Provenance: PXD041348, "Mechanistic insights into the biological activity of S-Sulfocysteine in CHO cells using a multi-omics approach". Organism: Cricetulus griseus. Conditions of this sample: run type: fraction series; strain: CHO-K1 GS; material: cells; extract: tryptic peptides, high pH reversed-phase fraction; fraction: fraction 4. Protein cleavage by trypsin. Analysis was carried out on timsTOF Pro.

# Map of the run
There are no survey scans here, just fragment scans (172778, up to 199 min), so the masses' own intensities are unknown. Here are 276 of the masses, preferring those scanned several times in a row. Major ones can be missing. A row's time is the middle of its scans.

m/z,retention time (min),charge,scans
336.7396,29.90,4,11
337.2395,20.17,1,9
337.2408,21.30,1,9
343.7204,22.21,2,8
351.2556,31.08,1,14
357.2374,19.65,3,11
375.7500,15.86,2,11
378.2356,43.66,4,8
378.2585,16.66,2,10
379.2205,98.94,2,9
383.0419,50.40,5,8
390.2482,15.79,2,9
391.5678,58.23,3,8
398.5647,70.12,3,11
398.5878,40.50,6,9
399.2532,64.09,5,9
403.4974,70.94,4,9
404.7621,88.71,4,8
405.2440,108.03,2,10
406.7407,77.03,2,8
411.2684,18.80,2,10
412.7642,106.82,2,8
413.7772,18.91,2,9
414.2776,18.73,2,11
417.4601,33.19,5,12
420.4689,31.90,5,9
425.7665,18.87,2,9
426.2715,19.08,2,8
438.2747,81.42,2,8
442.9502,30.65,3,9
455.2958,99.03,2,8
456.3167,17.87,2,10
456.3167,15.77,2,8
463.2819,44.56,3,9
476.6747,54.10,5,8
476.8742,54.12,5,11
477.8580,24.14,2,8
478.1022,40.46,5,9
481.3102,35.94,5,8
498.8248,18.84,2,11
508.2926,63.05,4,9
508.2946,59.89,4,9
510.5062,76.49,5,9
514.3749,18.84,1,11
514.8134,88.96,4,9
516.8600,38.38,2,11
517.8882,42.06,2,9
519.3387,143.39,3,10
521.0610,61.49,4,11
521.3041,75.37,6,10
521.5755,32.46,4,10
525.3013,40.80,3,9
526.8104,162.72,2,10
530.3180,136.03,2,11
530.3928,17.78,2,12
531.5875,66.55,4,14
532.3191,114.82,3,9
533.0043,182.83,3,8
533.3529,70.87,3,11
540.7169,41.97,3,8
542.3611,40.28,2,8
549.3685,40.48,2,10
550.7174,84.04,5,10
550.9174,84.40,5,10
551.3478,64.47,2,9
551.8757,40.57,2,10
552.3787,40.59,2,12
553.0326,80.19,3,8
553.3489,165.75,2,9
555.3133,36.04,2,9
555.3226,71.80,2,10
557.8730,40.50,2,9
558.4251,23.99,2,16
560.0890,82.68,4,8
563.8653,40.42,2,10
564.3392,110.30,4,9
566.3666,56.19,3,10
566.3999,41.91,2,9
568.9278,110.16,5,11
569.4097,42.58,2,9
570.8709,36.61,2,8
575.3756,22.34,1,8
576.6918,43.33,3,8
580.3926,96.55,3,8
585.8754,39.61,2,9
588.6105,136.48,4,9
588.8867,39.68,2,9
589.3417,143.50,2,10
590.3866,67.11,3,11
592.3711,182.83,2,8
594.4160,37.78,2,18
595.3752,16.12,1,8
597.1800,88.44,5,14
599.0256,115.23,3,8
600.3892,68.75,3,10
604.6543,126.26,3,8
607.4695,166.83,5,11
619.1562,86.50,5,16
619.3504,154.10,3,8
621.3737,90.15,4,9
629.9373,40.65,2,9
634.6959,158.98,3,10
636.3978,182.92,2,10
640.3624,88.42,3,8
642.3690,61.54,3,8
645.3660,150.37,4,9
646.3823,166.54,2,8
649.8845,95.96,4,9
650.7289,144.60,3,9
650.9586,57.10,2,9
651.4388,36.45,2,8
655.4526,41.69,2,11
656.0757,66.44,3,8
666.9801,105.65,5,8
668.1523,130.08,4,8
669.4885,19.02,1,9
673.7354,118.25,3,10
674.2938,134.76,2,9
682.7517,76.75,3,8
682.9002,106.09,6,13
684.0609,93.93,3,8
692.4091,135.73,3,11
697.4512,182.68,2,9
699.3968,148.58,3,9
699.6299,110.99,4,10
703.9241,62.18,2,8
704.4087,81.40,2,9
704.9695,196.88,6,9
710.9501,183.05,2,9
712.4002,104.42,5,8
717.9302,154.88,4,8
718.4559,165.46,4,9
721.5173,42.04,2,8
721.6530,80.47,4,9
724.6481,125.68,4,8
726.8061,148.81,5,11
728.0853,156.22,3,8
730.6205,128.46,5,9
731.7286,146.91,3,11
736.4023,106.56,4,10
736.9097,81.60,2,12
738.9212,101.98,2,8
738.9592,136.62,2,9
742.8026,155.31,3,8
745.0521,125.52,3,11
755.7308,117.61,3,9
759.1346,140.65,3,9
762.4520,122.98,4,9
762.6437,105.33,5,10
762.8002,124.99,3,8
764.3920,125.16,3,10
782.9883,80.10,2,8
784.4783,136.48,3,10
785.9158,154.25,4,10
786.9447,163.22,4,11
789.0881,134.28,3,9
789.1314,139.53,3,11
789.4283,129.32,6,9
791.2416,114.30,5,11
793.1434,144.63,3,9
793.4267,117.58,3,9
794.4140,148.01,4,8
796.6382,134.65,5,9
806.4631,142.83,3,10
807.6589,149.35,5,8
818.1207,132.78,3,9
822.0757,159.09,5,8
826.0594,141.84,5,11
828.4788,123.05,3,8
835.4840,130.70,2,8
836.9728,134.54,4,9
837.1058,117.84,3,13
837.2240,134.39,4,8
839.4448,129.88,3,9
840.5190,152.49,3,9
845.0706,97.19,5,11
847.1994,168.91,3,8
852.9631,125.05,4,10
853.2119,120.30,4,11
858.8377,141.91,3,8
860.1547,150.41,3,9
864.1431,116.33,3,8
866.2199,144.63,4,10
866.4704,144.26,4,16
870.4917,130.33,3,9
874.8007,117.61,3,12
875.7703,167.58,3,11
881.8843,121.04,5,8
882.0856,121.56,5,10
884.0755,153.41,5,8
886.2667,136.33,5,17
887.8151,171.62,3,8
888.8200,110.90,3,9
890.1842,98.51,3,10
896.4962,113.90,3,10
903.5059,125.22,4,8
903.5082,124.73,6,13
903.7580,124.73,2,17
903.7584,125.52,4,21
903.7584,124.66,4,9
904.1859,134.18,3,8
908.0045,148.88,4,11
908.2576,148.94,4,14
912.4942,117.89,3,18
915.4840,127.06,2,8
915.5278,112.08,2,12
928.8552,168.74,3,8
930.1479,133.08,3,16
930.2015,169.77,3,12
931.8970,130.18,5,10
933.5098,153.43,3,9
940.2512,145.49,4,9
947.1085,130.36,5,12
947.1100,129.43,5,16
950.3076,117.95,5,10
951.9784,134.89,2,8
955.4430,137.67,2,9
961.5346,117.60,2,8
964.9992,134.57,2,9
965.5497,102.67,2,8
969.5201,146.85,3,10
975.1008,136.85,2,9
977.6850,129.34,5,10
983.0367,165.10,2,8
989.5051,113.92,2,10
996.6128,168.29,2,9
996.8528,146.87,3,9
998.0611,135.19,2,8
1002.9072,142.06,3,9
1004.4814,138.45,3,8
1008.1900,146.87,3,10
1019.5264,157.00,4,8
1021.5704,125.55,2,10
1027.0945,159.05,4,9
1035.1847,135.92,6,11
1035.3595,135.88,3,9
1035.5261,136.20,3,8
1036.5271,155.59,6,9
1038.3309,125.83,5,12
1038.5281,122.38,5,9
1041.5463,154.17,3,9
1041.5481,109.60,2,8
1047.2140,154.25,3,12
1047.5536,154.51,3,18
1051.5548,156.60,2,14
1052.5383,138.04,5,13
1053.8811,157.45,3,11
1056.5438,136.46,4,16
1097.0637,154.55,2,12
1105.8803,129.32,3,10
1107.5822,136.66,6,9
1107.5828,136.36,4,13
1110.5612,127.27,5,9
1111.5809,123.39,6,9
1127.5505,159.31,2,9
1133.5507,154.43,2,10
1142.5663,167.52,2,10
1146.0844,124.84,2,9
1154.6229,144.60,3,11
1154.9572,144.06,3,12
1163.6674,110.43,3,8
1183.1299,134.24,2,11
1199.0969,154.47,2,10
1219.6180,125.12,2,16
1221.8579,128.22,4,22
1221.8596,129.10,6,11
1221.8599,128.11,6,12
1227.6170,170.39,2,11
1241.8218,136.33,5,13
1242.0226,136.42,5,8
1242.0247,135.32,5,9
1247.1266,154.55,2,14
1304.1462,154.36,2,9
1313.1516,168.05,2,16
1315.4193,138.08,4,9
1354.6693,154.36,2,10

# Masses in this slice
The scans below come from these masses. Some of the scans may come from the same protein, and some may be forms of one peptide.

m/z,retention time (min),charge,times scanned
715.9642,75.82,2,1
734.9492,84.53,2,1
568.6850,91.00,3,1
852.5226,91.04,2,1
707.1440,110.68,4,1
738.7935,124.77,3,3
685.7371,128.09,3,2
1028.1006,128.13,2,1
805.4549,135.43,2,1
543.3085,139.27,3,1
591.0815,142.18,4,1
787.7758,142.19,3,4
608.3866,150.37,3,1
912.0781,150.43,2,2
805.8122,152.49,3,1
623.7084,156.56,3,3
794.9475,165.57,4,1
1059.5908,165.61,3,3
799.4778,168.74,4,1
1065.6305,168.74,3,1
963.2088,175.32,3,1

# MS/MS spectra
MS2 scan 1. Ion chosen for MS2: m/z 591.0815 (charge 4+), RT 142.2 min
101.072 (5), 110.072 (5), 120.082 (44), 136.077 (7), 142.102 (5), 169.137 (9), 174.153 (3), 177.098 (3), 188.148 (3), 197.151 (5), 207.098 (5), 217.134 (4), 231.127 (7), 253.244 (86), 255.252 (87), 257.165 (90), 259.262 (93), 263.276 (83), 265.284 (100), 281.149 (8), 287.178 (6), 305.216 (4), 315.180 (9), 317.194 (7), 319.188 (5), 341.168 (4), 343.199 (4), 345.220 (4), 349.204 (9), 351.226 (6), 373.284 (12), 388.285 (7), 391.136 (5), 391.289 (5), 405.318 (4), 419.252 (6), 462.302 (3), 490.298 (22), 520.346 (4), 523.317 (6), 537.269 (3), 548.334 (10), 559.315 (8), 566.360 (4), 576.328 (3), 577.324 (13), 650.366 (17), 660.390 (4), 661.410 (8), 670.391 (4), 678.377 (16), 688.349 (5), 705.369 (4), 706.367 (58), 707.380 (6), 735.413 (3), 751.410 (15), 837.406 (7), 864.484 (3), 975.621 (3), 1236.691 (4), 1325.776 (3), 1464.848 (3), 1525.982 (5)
Matched peaks: 706.37 -> b4; 120.08 -> immonium F; 490.30 -> b2; 650.37 -> y5; 751.41 -> y6; 577.32 -> b3; 559.32 -> b3-H2O; 837.41 -> b5; 419.25 -> b1; 688.35 -> b4-H2O; 864.48 -> y7; 462.30 -> a2; 537.27 -> y4
Hits:
#1 [TMTpro]-NASEMIDK[TMTpro]LTLTFNR 99%

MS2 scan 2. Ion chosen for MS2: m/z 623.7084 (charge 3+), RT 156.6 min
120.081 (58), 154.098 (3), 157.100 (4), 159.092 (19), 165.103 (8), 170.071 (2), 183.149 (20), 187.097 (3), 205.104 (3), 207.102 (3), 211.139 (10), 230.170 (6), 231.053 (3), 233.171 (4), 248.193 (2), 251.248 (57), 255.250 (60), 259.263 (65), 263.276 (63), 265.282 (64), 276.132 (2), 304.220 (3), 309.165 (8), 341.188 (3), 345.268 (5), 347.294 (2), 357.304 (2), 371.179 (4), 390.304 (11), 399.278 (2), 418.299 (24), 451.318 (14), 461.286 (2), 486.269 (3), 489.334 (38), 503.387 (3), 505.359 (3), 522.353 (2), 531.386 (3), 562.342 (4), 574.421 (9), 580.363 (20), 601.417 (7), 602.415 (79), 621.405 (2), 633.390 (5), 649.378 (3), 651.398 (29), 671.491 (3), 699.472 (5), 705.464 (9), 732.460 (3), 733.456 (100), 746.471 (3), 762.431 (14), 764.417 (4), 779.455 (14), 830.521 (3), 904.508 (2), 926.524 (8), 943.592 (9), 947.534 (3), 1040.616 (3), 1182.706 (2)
Matched peaks: 733.46 -> b4; 602.42 -> b3; 120.08 -> immonium F; 489.33 -> b2; 651.40 -> y3; 418.30 -> b1; 580.36 -> y2; 779.46 -> y4; 451.32 -> y1; 762.43 -> y4-NH3; 390.30 -> a1; 574.42 -> a3; 943.59 -> b6; 705.46 -> a4; 926.52 -> y5; 633.39 -> y3-H2O; 562.34 -> y2-H2O; 830.52 -> b5; 486.27 -> int(PLFQ); 276.13 -> int(FQ)
Hits:
#1 [TMTpro]-IALMPLFQAEK[TMTpro] 99%

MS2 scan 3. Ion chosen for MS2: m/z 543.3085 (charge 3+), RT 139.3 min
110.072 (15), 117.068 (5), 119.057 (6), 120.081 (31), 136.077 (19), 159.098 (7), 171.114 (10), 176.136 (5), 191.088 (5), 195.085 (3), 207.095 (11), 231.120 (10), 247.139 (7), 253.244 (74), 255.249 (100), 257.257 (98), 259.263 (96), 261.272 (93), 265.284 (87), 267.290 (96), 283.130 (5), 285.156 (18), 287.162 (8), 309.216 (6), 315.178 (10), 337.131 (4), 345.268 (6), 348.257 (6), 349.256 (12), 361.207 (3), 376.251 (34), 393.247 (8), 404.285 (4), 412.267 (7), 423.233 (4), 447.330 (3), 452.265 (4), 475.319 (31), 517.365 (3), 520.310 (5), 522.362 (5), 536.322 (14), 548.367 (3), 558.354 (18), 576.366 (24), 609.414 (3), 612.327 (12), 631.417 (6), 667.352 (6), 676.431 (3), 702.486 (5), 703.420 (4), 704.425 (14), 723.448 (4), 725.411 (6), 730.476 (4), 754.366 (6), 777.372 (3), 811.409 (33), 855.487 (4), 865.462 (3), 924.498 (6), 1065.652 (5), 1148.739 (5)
Matched peaks: 376.25 -> b1; 811.41 -> y7; 475.32 -> b2; 120.08 -> immonium F; 576.37 -> b3; 558.35 -> b3-H2O; 536.32 -> y4; 704.43 -> b4; 924.50 -> y8; 667.35 -> y5; 348.26 -> a1; 423.23 -> y3; 676.43 -> a4; 447.33 -> a2; 548.37 -> a3
Hits:
#1 [TMTpro]-AVTQLGSMLFTR 99%

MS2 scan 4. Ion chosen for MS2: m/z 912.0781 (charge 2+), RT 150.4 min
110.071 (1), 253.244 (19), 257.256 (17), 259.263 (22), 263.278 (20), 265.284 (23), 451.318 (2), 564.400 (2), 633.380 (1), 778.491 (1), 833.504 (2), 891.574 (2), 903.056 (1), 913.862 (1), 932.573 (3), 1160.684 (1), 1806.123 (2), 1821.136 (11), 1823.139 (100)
Matched peaks: 1823.14 -> precursor; 932.57 -> b6; 891.57 -> y5; 564.40 -> y2; 451.32 -> y1; 833.50 -> b5; 778.49 -> y4; 633.38 -> b3; 1160.68 -> b8; 903.06 -> precursor-H2O²⁺
Hits:
#1 [TMTpro]-ITNSLVLDVIK[TMTpro] 90%

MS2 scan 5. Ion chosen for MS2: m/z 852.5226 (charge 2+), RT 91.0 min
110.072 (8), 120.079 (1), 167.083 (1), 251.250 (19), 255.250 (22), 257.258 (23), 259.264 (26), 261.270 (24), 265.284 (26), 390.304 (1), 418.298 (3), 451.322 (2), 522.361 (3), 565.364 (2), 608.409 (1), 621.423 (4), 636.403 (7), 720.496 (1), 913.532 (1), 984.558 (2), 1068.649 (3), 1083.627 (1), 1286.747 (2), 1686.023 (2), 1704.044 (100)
Matched peaks: 1704.04 -> precursor; 110.07 -> immonium H; 636.40 -> b3; 621.42 -> y3; 1068.65 -> y7; 418.30 -> b1; 522.36 -> y2; 565.36 -> b2; 984.56 -> b6; 451.32 -> y1; 1286.75 -> y9; 720.50 -> y4; 1083.63 -> b7; 390.30 -> a1; 608.41 -> a3; 120.08 -> immonium F
Hits:
#1 [TMTpro]-IFAPNHVVAK[TMTpro] 90%

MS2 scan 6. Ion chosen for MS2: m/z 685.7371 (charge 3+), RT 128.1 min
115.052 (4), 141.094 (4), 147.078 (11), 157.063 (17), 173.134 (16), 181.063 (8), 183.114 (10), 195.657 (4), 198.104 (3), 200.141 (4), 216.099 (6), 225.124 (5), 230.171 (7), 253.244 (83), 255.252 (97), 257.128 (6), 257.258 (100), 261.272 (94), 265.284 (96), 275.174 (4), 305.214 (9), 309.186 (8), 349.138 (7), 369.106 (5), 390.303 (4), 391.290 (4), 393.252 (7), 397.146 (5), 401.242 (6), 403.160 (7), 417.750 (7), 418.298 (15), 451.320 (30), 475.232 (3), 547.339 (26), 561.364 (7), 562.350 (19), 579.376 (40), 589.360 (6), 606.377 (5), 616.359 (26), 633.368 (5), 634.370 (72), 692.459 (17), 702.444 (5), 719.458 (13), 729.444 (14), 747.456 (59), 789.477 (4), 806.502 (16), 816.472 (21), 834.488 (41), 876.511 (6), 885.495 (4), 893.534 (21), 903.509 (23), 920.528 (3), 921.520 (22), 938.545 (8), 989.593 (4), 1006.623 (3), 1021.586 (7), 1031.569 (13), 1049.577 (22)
Matched peaks: 634.37 -> b3; 747.46 -> b4; 834.49 -> b5; 579.38 -> y2; 451.32 -> y1; 547.34 -> b2; 616.36 -> b3-H2O; 903.51 -> b6-H2O; 1049.58 -> b7; 921.52 -> b6; 816.47 -> b5-H2O; 893.53 -> y5; 562.35 -> y2-NH3; 692.46 -> y3; 806.50 -> y4; 418.30 -> b1; 729.44 -> b4-H2O; 719.46 -> a4; 1031.57 -> b7-H2O; 305.21 -> tag ion; 561.36 -> y2-H2O; 1021.59 -> a7; 876.51 -> y5-NH3; 216.10 -> int(SQ); 606.38 -> a3; 789.48 -> y4-NH3; 390.30 -> a1; 989.59 -> y6-NH3; 1006.62 -> y6
Hits:
#1 [TMTpro]-IESLSSQLSNLQK[TMTpro] 99%

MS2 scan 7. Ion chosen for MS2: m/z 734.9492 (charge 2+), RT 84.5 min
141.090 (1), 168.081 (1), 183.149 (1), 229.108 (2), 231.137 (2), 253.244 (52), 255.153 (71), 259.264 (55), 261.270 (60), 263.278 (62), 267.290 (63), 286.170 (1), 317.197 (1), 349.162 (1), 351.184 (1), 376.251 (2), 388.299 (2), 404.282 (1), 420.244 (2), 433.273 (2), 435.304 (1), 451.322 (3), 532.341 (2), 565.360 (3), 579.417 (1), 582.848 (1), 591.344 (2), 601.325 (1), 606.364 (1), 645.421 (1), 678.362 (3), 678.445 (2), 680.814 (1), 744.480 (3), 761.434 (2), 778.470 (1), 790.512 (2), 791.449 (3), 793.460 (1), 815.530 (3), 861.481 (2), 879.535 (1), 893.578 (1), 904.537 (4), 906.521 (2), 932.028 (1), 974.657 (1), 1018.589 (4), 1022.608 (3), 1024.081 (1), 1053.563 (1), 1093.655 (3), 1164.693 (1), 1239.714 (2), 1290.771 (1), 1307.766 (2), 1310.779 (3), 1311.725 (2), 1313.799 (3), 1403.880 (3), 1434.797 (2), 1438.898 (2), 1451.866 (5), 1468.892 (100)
Matched peaks: 1468.89 -> precursor; 904.54 -> b7; 1018.59 -> b8; 1093.66 -> y8; 565.36 -> y2; 451.32 -> y1; 678.36 -> b5; 791.45 -> b6; 1022.61 -> y7; 376.25 -> b1; 678.45 -> y3; 591.34 -> b4
Hits:
#1 [TMTpro]-AAGSSLLNK[TMTpro] 85%

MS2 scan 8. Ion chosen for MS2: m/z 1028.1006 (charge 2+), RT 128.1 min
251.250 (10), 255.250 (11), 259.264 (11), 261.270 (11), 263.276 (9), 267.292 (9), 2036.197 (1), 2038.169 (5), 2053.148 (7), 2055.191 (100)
Matched peaks: 2055.19 -> precursor
Hits:
#1 [TMTpro]-IESLSSQLSNLQK[TMTpro] 60%

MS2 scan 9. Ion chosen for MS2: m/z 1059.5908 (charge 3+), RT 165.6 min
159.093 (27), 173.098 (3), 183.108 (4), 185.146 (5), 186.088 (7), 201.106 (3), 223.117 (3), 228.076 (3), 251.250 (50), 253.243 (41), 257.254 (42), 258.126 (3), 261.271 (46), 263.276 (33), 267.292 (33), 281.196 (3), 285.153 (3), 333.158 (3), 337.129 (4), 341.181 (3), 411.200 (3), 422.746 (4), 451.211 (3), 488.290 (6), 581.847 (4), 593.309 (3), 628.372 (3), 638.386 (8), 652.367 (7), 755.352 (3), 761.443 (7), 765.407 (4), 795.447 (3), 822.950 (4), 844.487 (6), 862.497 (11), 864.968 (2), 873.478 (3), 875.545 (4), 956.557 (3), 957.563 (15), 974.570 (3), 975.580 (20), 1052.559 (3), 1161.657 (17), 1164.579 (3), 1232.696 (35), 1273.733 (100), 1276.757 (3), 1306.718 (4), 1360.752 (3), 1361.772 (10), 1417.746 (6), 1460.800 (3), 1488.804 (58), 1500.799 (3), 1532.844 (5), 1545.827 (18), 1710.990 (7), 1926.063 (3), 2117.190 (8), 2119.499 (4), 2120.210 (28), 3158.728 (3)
Matched peaks: 1273.73 -> y8; 1488.80 -> b12; 1232.70 -> b9; 159.09 -> immonium W; 975.58 -> b7; 1545.83 -> b13; 1161.66 -> b8; 957.56 -> b7-H2O; 862.50 -> b6; 761.44 -> b5; 186.09 -> int(GQ); 844.49 -> b6-H2O; 1532.84 -> y11; 628.37 -> y8-H2O²⁺
Hits:
#1 [TMTpro]-AGQTVTIWAANAGVTASPPTDLIWK[TMTpro] 90%

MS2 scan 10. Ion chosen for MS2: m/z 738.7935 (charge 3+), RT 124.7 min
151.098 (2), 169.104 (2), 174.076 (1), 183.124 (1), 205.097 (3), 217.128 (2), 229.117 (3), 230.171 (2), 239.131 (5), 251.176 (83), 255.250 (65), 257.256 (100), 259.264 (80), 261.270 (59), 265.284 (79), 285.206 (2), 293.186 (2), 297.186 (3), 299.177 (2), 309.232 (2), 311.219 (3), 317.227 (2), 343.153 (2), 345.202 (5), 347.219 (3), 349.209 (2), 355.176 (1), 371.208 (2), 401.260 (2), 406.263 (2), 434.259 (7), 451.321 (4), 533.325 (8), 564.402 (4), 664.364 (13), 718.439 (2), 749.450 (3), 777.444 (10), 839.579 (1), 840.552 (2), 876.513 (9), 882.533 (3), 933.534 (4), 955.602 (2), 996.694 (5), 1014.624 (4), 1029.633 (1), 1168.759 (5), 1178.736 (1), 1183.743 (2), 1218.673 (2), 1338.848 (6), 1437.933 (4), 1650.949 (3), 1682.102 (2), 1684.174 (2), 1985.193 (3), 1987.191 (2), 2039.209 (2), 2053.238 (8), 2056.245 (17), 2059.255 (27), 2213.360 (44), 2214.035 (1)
Matched peaks: 664.36 -> b3; 777.44 -> b4; 876.51 -> b5; 533.33 -> b2; 434.26 -> b1; 1338.85 -> y7; 1168.76 -> y5; 996.69 -> y3; 1437.93 -> y8; 451.32 -> y1; 564.40 -> y2; 933.53 -> b6; 1650.95 -> b10; 882.53 -> b11²⁺; 749.45 -> a4; 406.26 -> a1; 1218.67 -> b9
Hits:
#1 [TMTpro]-EVMIVGIGDK[TMTpro]IK[TMTpro] 90%

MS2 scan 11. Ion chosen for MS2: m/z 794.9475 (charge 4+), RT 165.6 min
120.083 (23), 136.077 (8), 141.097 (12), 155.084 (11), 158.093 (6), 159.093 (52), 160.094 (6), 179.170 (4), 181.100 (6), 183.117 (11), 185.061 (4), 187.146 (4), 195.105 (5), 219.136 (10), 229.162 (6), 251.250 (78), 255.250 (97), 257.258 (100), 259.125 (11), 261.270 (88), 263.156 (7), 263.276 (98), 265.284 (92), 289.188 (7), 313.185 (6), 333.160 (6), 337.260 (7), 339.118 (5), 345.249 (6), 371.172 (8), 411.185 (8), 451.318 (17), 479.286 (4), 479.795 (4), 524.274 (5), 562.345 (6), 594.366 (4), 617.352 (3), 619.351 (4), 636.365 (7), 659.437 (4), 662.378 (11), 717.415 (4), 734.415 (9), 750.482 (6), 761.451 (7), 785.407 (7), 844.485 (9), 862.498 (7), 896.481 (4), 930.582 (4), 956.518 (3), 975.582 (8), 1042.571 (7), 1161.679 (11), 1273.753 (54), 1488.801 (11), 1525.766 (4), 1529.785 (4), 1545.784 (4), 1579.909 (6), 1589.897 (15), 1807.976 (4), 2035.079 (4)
Same neutral mass as scan 9, at another charge and at about the same time. Shared peaks include that scan's b5, b6, b7, b8, b12 and y8.
Matched peaks: 1273.75 -> y8; 159.09 -> immonium W; 451.32 -> y1; 1488.80 -> b12; 662.38 -> b4; 1161.68 -> b8; 844.49 -> b6-H2O; 975.58 -> b7; 761.45 -> b5; 862.50 -> b6; 750.48 -> y3
Hits:
#1 [TMTpro]-AGQTVTIWAANAGVTASPPTDLIWK[TMTpro] 90%

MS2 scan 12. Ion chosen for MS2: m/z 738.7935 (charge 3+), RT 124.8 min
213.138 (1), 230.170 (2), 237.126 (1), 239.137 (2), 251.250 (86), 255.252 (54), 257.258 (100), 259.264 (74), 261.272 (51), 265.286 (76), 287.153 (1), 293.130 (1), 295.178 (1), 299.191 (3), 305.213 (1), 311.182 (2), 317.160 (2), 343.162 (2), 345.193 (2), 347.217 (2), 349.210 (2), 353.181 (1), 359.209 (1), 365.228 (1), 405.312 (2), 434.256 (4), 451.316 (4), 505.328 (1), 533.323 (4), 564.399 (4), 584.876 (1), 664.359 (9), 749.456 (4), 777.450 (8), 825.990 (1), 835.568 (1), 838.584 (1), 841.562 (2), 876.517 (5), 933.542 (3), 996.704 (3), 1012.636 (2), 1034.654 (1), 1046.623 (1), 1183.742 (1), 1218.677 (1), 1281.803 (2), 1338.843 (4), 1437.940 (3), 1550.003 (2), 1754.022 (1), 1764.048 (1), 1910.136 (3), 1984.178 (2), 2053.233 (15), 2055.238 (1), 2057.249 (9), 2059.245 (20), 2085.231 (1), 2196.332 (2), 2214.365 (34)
The same precursor as scan 10 and at about the same time. Recurring here: that scan's b5, b6, b9, y1, y2, y3, y7 and y8.
Matched peaks: 2214.37 -> precursor; 664.36 -> b3; 777.45 -> b4; 876.52 -> b5; 533.32 -> b2; 564.40 -> y2; 1338.84 -> y7; 434.26 -> b1; 451.32 -> y1; 749.46 -> a4; 996.70 -> y3; 933.54 -> b6; 1437.94 -> y8; 1764.05 -> b11; 1046.62 -> b7; 825.99 -> b10²⁺; 584.88 -> y5²⁺; 305.21 -> tag ion; 1218.68 -> b9; 505.33 -> a2
Hits:
#1 [TMTpro]-EVMIVGIGDK[TMTpro]IK[TMTpro] 90%

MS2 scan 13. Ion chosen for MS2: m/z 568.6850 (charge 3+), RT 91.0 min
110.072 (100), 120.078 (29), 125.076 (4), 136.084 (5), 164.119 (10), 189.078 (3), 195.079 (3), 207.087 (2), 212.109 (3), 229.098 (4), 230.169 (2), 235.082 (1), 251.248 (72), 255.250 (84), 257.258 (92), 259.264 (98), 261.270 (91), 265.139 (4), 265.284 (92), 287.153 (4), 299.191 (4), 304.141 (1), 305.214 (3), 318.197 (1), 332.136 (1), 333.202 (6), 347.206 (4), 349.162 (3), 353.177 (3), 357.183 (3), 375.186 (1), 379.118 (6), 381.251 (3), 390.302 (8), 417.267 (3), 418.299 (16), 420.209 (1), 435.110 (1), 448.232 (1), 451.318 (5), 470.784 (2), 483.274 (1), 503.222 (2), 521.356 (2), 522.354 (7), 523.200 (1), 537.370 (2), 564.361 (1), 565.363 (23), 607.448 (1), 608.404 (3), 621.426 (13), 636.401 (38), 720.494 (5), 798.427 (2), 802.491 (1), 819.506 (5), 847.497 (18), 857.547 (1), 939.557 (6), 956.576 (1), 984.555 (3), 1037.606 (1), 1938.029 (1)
The same neutral mass as scan 5, at another charge and at about the same time. The peaks in common include scan 5's b1, b2, b3, b6, y1, y2, y3 and y4.
Matched peaks: 110.07 -> immonium H; 636.40 -> b3; 120.08 -> immonium F; 565.36 -> b2; 847.50 -> b5; 418.30 -> b1; 621.43 -> y3; 390.30 -> a1; 522.35 -> y2; 451.32 -> y1; 819.51 -> a5; 720.49 -> y4; 305.21 -> tag ion; 608.40 -> a3; 349.16 -> int(PNH); 984.56 -> b6; 537.37 -> a2; 448.23 -> int(PNHV); 857.55 -> y5
Hits:
#1 [TMTpro]-IFAPNHVVAK[TMTpro] 99%

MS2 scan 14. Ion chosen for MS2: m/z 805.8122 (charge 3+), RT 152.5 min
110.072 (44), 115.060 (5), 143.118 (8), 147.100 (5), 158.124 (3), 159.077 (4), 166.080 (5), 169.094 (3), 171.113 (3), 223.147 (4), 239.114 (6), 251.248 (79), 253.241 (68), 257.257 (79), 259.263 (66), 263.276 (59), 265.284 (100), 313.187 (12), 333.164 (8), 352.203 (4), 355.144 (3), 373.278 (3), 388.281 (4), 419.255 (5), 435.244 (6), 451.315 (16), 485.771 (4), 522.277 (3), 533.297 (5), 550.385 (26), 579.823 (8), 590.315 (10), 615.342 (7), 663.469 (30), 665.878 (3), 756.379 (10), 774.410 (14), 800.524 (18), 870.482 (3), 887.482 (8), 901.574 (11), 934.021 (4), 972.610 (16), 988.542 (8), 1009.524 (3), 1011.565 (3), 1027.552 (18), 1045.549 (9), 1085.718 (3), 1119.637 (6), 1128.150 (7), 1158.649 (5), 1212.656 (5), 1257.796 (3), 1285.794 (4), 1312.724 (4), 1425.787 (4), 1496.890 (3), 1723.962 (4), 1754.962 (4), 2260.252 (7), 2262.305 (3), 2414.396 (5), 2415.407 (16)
Matched peaks: 110.07 -> immonium H; 663.47 -> y3; 550.39 -> y2; 800.52 -> y4; 1027.55 -> b8-H2O; 2415.41 -> precursor; 451.32 -> y1; 972.61 -> y6; 774.41 -> b5; 901.57 -> y5; 756.38 -> b5-H2O; 590.32 -> b3; 1045.55 -> b8; 887.48 -> b6; 988.54 -> b7; 1212.66 -> b10-NH3; 1158.65 -> b9; 533.30 -> b2; 419.26 -> b1; 1312.72 -> b11-H2O; 1425.79 -> b12-H2O; 1085.72 -> y7; 1257.80 -> y9
Hits:
#1 [TMTpro]-NNGPSLTGLATIATHLVK[TMTpro] 50%
#2 [TMTpro]-NNGPSITGLATIATHLVK[TMTpro] 50%
Leucine and isoleucine cannot be told apart here.

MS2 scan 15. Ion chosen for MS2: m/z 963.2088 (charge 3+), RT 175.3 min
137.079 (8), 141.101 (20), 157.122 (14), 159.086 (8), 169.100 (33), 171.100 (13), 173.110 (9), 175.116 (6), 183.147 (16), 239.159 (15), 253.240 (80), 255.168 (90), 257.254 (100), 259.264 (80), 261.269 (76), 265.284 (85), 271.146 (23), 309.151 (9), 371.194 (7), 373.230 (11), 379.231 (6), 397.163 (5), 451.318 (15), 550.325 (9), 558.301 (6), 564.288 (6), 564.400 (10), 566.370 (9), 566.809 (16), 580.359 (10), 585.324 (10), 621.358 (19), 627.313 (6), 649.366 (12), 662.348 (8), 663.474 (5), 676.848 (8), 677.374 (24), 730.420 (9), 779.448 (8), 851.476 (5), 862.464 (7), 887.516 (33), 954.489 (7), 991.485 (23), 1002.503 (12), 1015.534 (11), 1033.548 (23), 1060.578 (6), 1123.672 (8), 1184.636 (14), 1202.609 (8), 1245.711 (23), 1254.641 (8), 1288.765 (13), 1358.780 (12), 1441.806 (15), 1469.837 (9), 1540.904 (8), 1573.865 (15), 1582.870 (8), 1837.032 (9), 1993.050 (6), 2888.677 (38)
Matched peaks: 1033.55 -> b8; 1245.71 -> b10; 621.36 -> b4; 1441.81 -> b12-H2O; 451.32 -> y1; 1358.78 -> b11; 1002.50 -> y6; 1015.53 -> b8-H2O; 1837.03 -> y14-H2O; 1202.61 -> y8; 558.30 -> y7²⁺
Hits:
#1 [TMTpro]-ASASPSLDVLITLLSLGC[Carbamidomethyl]NGYK[TMTpro] 90%

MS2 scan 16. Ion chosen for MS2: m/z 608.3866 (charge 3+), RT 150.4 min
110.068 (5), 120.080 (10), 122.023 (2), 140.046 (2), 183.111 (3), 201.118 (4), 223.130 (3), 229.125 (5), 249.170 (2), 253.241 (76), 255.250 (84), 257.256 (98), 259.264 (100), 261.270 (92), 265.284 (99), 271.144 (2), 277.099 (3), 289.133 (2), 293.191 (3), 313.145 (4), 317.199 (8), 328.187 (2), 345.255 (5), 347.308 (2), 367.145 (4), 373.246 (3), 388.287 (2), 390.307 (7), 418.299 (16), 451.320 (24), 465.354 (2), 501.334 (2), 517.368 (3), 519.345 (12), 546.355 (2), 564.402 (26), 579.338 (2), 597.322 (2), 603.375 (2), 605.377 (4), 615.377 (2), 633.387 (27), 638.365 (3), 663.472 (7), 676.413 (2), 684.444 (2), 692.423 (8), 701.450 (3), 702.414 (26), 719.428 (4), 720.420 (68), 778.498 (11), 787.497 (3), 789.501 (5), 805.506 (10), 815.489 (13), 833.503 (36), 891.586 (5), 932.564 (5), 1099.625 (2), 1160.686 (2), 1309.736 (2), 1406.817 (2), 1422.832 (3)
The same neutral mass as scan 4, in a different charge state and at about the same time. Recurring here: that scan's b3, b5, b6, b8, y1, y2, y4 and y5.
Matched peaks: 720.42 -> b4; 833.50 -> b5; 633.39 -> b3; 564.40 -> y2; 702.41 -> b4-H2O; 451.32 -> y1; 418.30 -> b1; 815.49 -> b5-H2O; 519.35 -> b2; 778.50 -> y4; 805.51 -> a5; 692.42 -> a4; 663.47 -> y3; 390.31 -> a1; 891.59 -> y5; 932.56 -> b6; 501.33 -> b2-H2O; 615.38 -> b3-H2O; 1160.69 -> b8; 328.19 -> int(VLD)
Hits:
#1 [TMTpro]-ITNSLVLDVIK[TMTpro] 99%

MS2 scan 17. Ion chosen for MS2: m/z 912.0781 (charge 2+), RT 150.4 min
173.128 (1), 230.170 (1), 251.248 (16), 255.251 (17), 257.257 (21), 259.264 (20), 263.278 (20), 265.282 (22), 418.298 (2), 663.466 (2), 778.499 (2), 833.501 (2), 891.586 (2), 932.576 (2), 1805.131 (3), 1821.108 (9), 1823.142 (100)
Same precursor as scan 4 and at about the same time. Shared peaks include that scan's b5, b6, y4 and y5.
Matched peaks: 1823.14 -> precursor; 833.50 -> b5; 891.59 -> y5; 418.30 -> b1; 932.58 -> b6; 778.50 -> y4; 663.47 -> y3
Hits:
#1 [TMTpro]-ITNSLVLDVIK[TMTpro] 90%

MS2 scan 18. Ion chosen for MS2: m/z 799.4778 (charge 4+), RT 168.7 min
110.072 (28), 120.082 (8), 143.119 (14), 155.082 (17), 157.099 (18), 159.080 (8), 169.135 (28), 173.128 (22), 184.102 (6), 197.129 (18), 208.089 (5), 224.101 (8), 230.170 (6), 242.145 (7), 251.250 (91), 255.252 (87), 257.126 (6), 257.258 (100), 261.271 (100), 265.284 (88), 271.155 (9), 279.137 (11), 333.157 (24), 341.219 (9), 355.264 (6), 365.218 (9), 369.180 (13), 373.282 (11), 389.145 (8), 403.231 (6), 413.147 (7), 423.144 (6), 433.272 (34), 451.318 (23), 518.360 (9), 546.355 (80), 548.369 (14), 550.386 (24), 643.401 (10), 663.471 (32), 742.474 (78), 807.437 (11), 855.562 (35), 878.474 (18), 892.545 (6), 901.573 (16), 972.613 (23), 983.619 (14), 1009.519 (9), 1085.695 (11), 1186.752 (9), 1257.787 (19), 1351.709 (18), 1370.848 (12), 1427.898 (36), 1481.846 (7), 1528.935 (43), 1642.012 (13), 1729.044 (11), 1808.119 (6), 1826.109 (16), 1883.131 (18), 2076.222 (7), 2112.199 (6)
Matched peaks: 546.36 -> b2; 742.47 -> b4; 1528.94 -> y12; 1427.90 -> y11; 855.56 -> b5; 433.27 -> b1; 663.47 -> y3; 169.14 -> int(PV-CO); 110.07 -> immonium H; 550.39 -> y2; 451.32 -> y1; 972.61 -> y6; 1257.79 -> y9; 197.13 -> int(PV); 1883.13 -> y16; 155.08 -> int(GP); 901.57 -> y5; 1826.11 -> y15; 983.62 -> b6; 1642.01 -> y13; 1370.85 -> y10; 1729.04 -> y14; 1085.70 -> y7; 643.40 -> b3; 518.36 -> a2; 1186.75 -> y8; 341.22 -> int(VLQ); 1808.12 -> y15-H2O
Hits:
#1 [TMTpro]-QIPVLQTNNGPSLTGLATIATHLVK[TMTpro] 99%

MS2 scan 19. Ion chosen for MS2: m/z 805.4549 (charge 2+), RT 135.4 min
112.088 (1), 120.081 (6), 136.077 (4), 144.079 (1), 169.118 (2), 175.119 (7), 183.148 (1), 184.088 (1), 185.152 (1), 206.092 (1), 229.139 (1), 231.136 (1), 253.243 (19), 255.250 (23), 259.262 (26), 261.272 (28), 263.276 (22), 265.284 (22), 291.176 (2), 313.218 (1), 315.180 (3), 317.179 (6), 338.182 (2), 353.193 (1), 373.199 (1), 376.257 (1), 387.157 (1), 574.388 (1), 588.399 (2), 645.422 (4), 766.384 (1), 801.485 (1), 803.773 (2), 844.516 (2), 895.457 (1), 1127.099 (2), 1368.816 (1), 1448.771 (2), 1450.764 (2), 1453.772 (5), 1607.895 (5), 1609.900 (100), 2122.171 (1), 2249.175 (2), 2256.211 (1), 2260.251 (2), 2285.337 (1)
Matched peaks: 1609.90 -> precursor; 175.12 -> y1; 136.08 -> immonium Y; 844.52 -> b5; 338.18 -> y2; 588.40 -> b3; 376.26 -> b1; 112.09 -> immonium R-NH3; 766.38 -> y5
Hits:
#1 [TMTpro]-ALVQQWLEYR 90%

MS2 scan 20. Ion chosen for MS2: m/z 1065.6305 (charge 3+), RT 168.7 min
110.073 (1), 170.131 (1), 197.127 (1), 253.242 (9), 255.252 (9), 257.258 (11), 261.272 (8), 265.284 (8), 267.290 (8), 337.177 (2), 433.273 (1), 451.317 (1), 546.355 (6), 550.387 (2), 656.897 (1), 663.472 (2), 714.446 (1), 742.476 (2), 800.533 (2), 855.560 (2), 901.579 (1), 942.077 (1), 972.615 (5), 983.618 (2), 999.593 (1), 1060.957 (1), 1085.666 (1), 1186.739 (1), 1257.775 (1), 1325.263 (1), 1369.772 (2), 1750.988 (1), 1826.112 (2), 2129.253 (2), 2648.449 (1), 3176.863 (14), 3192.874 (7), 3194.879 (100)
The same neutral mass as scan 18, in a different charge state and at about the same time. Shared peaks include scan 18's y1, y2, y3, y5, y6, y8, y9 and y15.
Matched peaks: 3194.88 -> precursor; 546.36 -> b2; 972.62 -> y6; 1369.77 -> b10; 742.48 -> b4; 663.47 -> y3; 1826.11 -> y15; 855.56 -> b5; 800.53 -> y4; 983.62 -> b6; 550.39 -> y2; 901.58 -> y5; 451.32 -> y1; 1257.78 -> y9; 433.27 -> b1; 1325.26 -> y23²⁺; 1186.74 -> y8; 714.45 -> y11²⁺; 110.07 -> immonium H
Hits:
#1 [TMTpro]-QIPVLQTNNGPSLTGLATIATHLVK[TMTpro] 99%

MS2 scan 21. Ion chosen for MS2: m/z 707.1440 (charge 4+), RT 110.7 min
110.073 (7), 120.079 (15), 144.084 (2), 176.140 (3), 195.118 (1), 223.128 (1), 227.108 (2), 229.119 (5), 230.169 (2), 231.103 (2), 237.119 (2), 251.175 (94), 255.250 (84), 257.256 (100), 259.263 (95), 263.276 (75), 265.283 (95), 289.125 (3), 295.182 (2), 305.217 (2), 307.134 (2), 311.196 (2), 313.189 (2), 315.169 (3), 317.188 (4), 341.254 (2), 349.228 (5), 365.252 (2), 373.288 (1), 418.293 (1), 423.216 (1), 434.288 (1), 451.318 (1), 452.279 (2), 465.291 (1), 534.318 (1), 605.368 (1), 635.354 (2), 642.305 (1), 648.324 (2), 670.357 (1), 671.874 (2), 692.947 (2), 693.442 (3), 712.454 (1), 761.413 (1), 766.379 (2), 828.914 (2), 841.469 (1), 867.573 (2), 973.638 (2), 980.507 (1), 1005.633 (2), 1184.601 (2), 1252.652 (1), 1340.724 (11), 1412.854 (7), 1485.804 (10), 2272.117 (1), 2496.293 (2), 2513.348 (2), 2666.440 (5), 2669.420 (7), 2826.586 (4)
Matched peaks: 120.08 -> immonium F; 1340.72 -> y8; 1485.80 -> b9; 452.28 -> b1; 867.57 -> y4; 828.91 -> y12²⁺; 434.29 -> y4²⁺
Hits:
#1 [TMTpro]-FLK[TMTpro]GDGSGDPC[Carbamidomethyl]TDLFK[TMTpro]R 90%

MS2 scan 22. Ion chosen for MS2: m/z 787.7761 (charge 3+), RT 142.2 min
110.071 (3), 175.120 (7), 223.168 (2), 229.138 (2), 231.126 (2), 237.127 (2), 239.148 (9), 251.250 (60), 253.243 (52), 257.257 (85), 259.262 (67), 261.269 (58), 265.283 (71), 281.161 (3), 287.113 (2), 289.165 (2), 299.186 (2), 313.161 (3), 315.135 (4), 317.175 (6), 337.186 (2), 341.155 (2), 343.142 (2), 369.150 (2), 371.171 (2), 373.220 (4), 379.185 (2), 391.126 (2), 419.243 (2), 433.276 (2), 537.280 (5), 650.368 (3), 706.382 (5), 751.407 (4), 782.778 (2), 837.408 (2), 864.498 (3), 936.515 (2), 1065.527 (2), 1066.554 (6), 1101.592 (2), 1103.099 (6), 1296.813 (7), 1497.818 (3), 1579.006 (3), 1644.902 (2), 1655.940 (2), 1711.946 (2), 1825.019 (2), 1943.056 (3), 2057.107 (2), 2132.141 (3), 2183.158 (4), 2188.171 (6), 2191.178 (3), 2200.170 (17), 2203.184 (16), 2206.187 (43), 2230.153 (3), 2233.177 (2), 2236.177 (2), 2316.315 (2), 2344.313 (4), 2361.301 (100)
Same neutral mass as scan 1, in a different charge state and at about the same time. Recurring here: scan 1's b4, b5, y4, y5, y6 and y7.
Matched peaks: 2361.30 -> precursor; 175.12 -> y1; 1296.81 -> y8; 317.18 -> y5-NH3²⁺; 706.38 -> b4; 537.28 -> y4; 751.41 -> y6; 1497.82 -> b8; 1943.06 -> y14; 650.37 -> y5; 864.50 -> y7; 1655.94 -> y11; 289.17 -> y2; 837.41 -> b5; 936.52 -> y13²⁺; 1711.95 -> b10; 1065.53 -> b7; 1825.02 -> b11
Hits:
#1 [TMTpro]-NASEMIDK[TMTpro]LTLTFNR 90%

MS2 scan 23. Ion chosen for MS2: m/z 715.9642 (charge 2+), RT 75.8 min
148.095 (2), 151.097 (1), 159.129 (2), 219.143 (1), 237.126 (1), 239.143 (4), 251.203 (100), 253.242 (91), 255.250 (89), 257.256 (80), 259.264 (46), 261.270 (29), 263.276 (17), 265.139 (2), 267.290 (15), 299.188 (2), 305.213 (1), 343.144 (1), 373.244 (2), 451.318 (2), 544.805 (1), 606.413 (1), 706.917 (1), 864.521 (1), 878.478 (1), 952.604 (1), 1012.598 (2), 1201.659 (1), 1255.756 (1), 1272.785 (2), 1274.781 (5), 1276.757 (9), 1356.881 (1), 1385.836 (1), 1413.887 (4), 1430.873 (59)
Matched peaks: no assignments
Hits: unknown

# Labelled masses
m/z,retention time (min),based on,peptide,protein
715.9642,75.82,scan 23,unassigned,-
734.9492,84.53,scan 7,[TMTpro]-AAGSSLLNK[TMTpro],Sepsecs
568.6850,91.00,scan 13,[TMTpro]-IFAPNHVVAK[TMTpro],60S ribosomal protein L18a (A0A061IJV0)
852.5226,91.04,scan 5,[TMTpro]-IFAPNHVVAK[TMTpro],60S ribosomal protein L18a (A0A061IJV0)
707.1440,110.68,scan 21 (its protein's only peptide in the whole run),[TMTpro]-FLK[TMTpro]GDGSGDPC[Carbamidomethyl]TDLFK[TMTpro]R,TP53-regulated inhibitor of apoptosis 1 (G3I6R1) (rests on one peptide)
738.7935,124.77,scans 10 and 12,[TMTpro]-EVMIVGIGDK[TMTpro]IK[TMTpro],ATP synthase subunit gamma (G3GR61)
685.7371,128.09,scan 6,[TMTpro]-IESLSSQLSNLQK[TMTpro],Lmnb1
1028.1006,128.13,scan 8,[TMTpro]-IESLSSQLSNLQK[TMTpro] (uncertain),"Lmnb1, if the peptide is right"
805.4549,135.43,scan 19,[TMTpro]-ALVQQWLEYR,EEF1E1
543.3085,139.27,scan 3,[TMTpro]-AVTQLGSMLFTR,Sepsecs
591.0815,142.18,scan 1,[TMTpro]-NASEMIDK[TMTpro]LTLTFNR,ATP synthase subunit gamma (G3GR61)
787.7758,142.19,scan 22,[TMTpro]-NASEMIDK[TMTpro]LTLTFNR,ATP synthase subunit gamma (G3GR61)
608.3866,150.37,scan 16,[TMTpro]-ITNSLVLDVIK[TMTpro],Sepsecs
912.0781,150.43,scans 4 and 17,[TMTpro]-ITNSLVLDVIK[TMTpro],Sepsecs
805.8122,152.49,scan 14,[TMTpro]-NNGPSLTGLATIATHLVK[TMTpro] (I or L uncertain),EEF1E1
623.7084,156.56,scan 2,[TMTpro]-IALMPLFQAEK[TMTpro],Ndufa13
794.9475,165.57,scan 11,[TMTpro]-AGQTVTIWAANAGVTASPPTDLIWK[TMTpro],Lmnb1
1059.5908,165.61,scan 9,[TMTpro]-AGQTVTIWAANAGVTASPPTDLIWK[TMTpro],Lmnb1
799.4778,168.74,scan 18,[TMTpro]-QIPVLQTNNGPSLTGLATIATHLVK[TMTpro],EEF1E1
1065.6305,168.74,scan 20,[TMTpro]-QIPVLQTNNGPSLTGLATIATHLVK[TMTpro],EEF1E1
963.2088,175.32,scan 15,[TMTpro]-ASASPSLDVLITLLSLGC[Carbamidomethyl]NGYK[TMTpro],Sepsecs

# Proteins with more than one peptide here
- Scans 1, 10, 12 and 22: 2 peptides of ATP synthase subunit gamma (LOC100760824, G3GR61). These scans cover residues 127-138 and 263-277 of its 298 residues.
- Scans 3, 4, 7, 15, 16 and 17: 4 peptides of O-phosphoseryl-tRNA(Sec) selenium transferase (Sepsecs, A0A8C2MZL5). These scans cover residues 108-127, 314-335 and 387-398 of its 500 residues.
- Scans 6, 9 and 11: 2 peptides of Lamin-B1 (Lmnb1, A0A8C2QNY5). These scans cover residues 300-312 and 492-516 of its 587 residues. Scan 8 may belong here too.
- Scans 14, 18, 19 and 20: 3 peptides of Eukaryotic translation elongation factor 1 epsilon-1 (EEF1E1, P70102). These scans cover residues 29-53 and 69-78 of its 174 residues.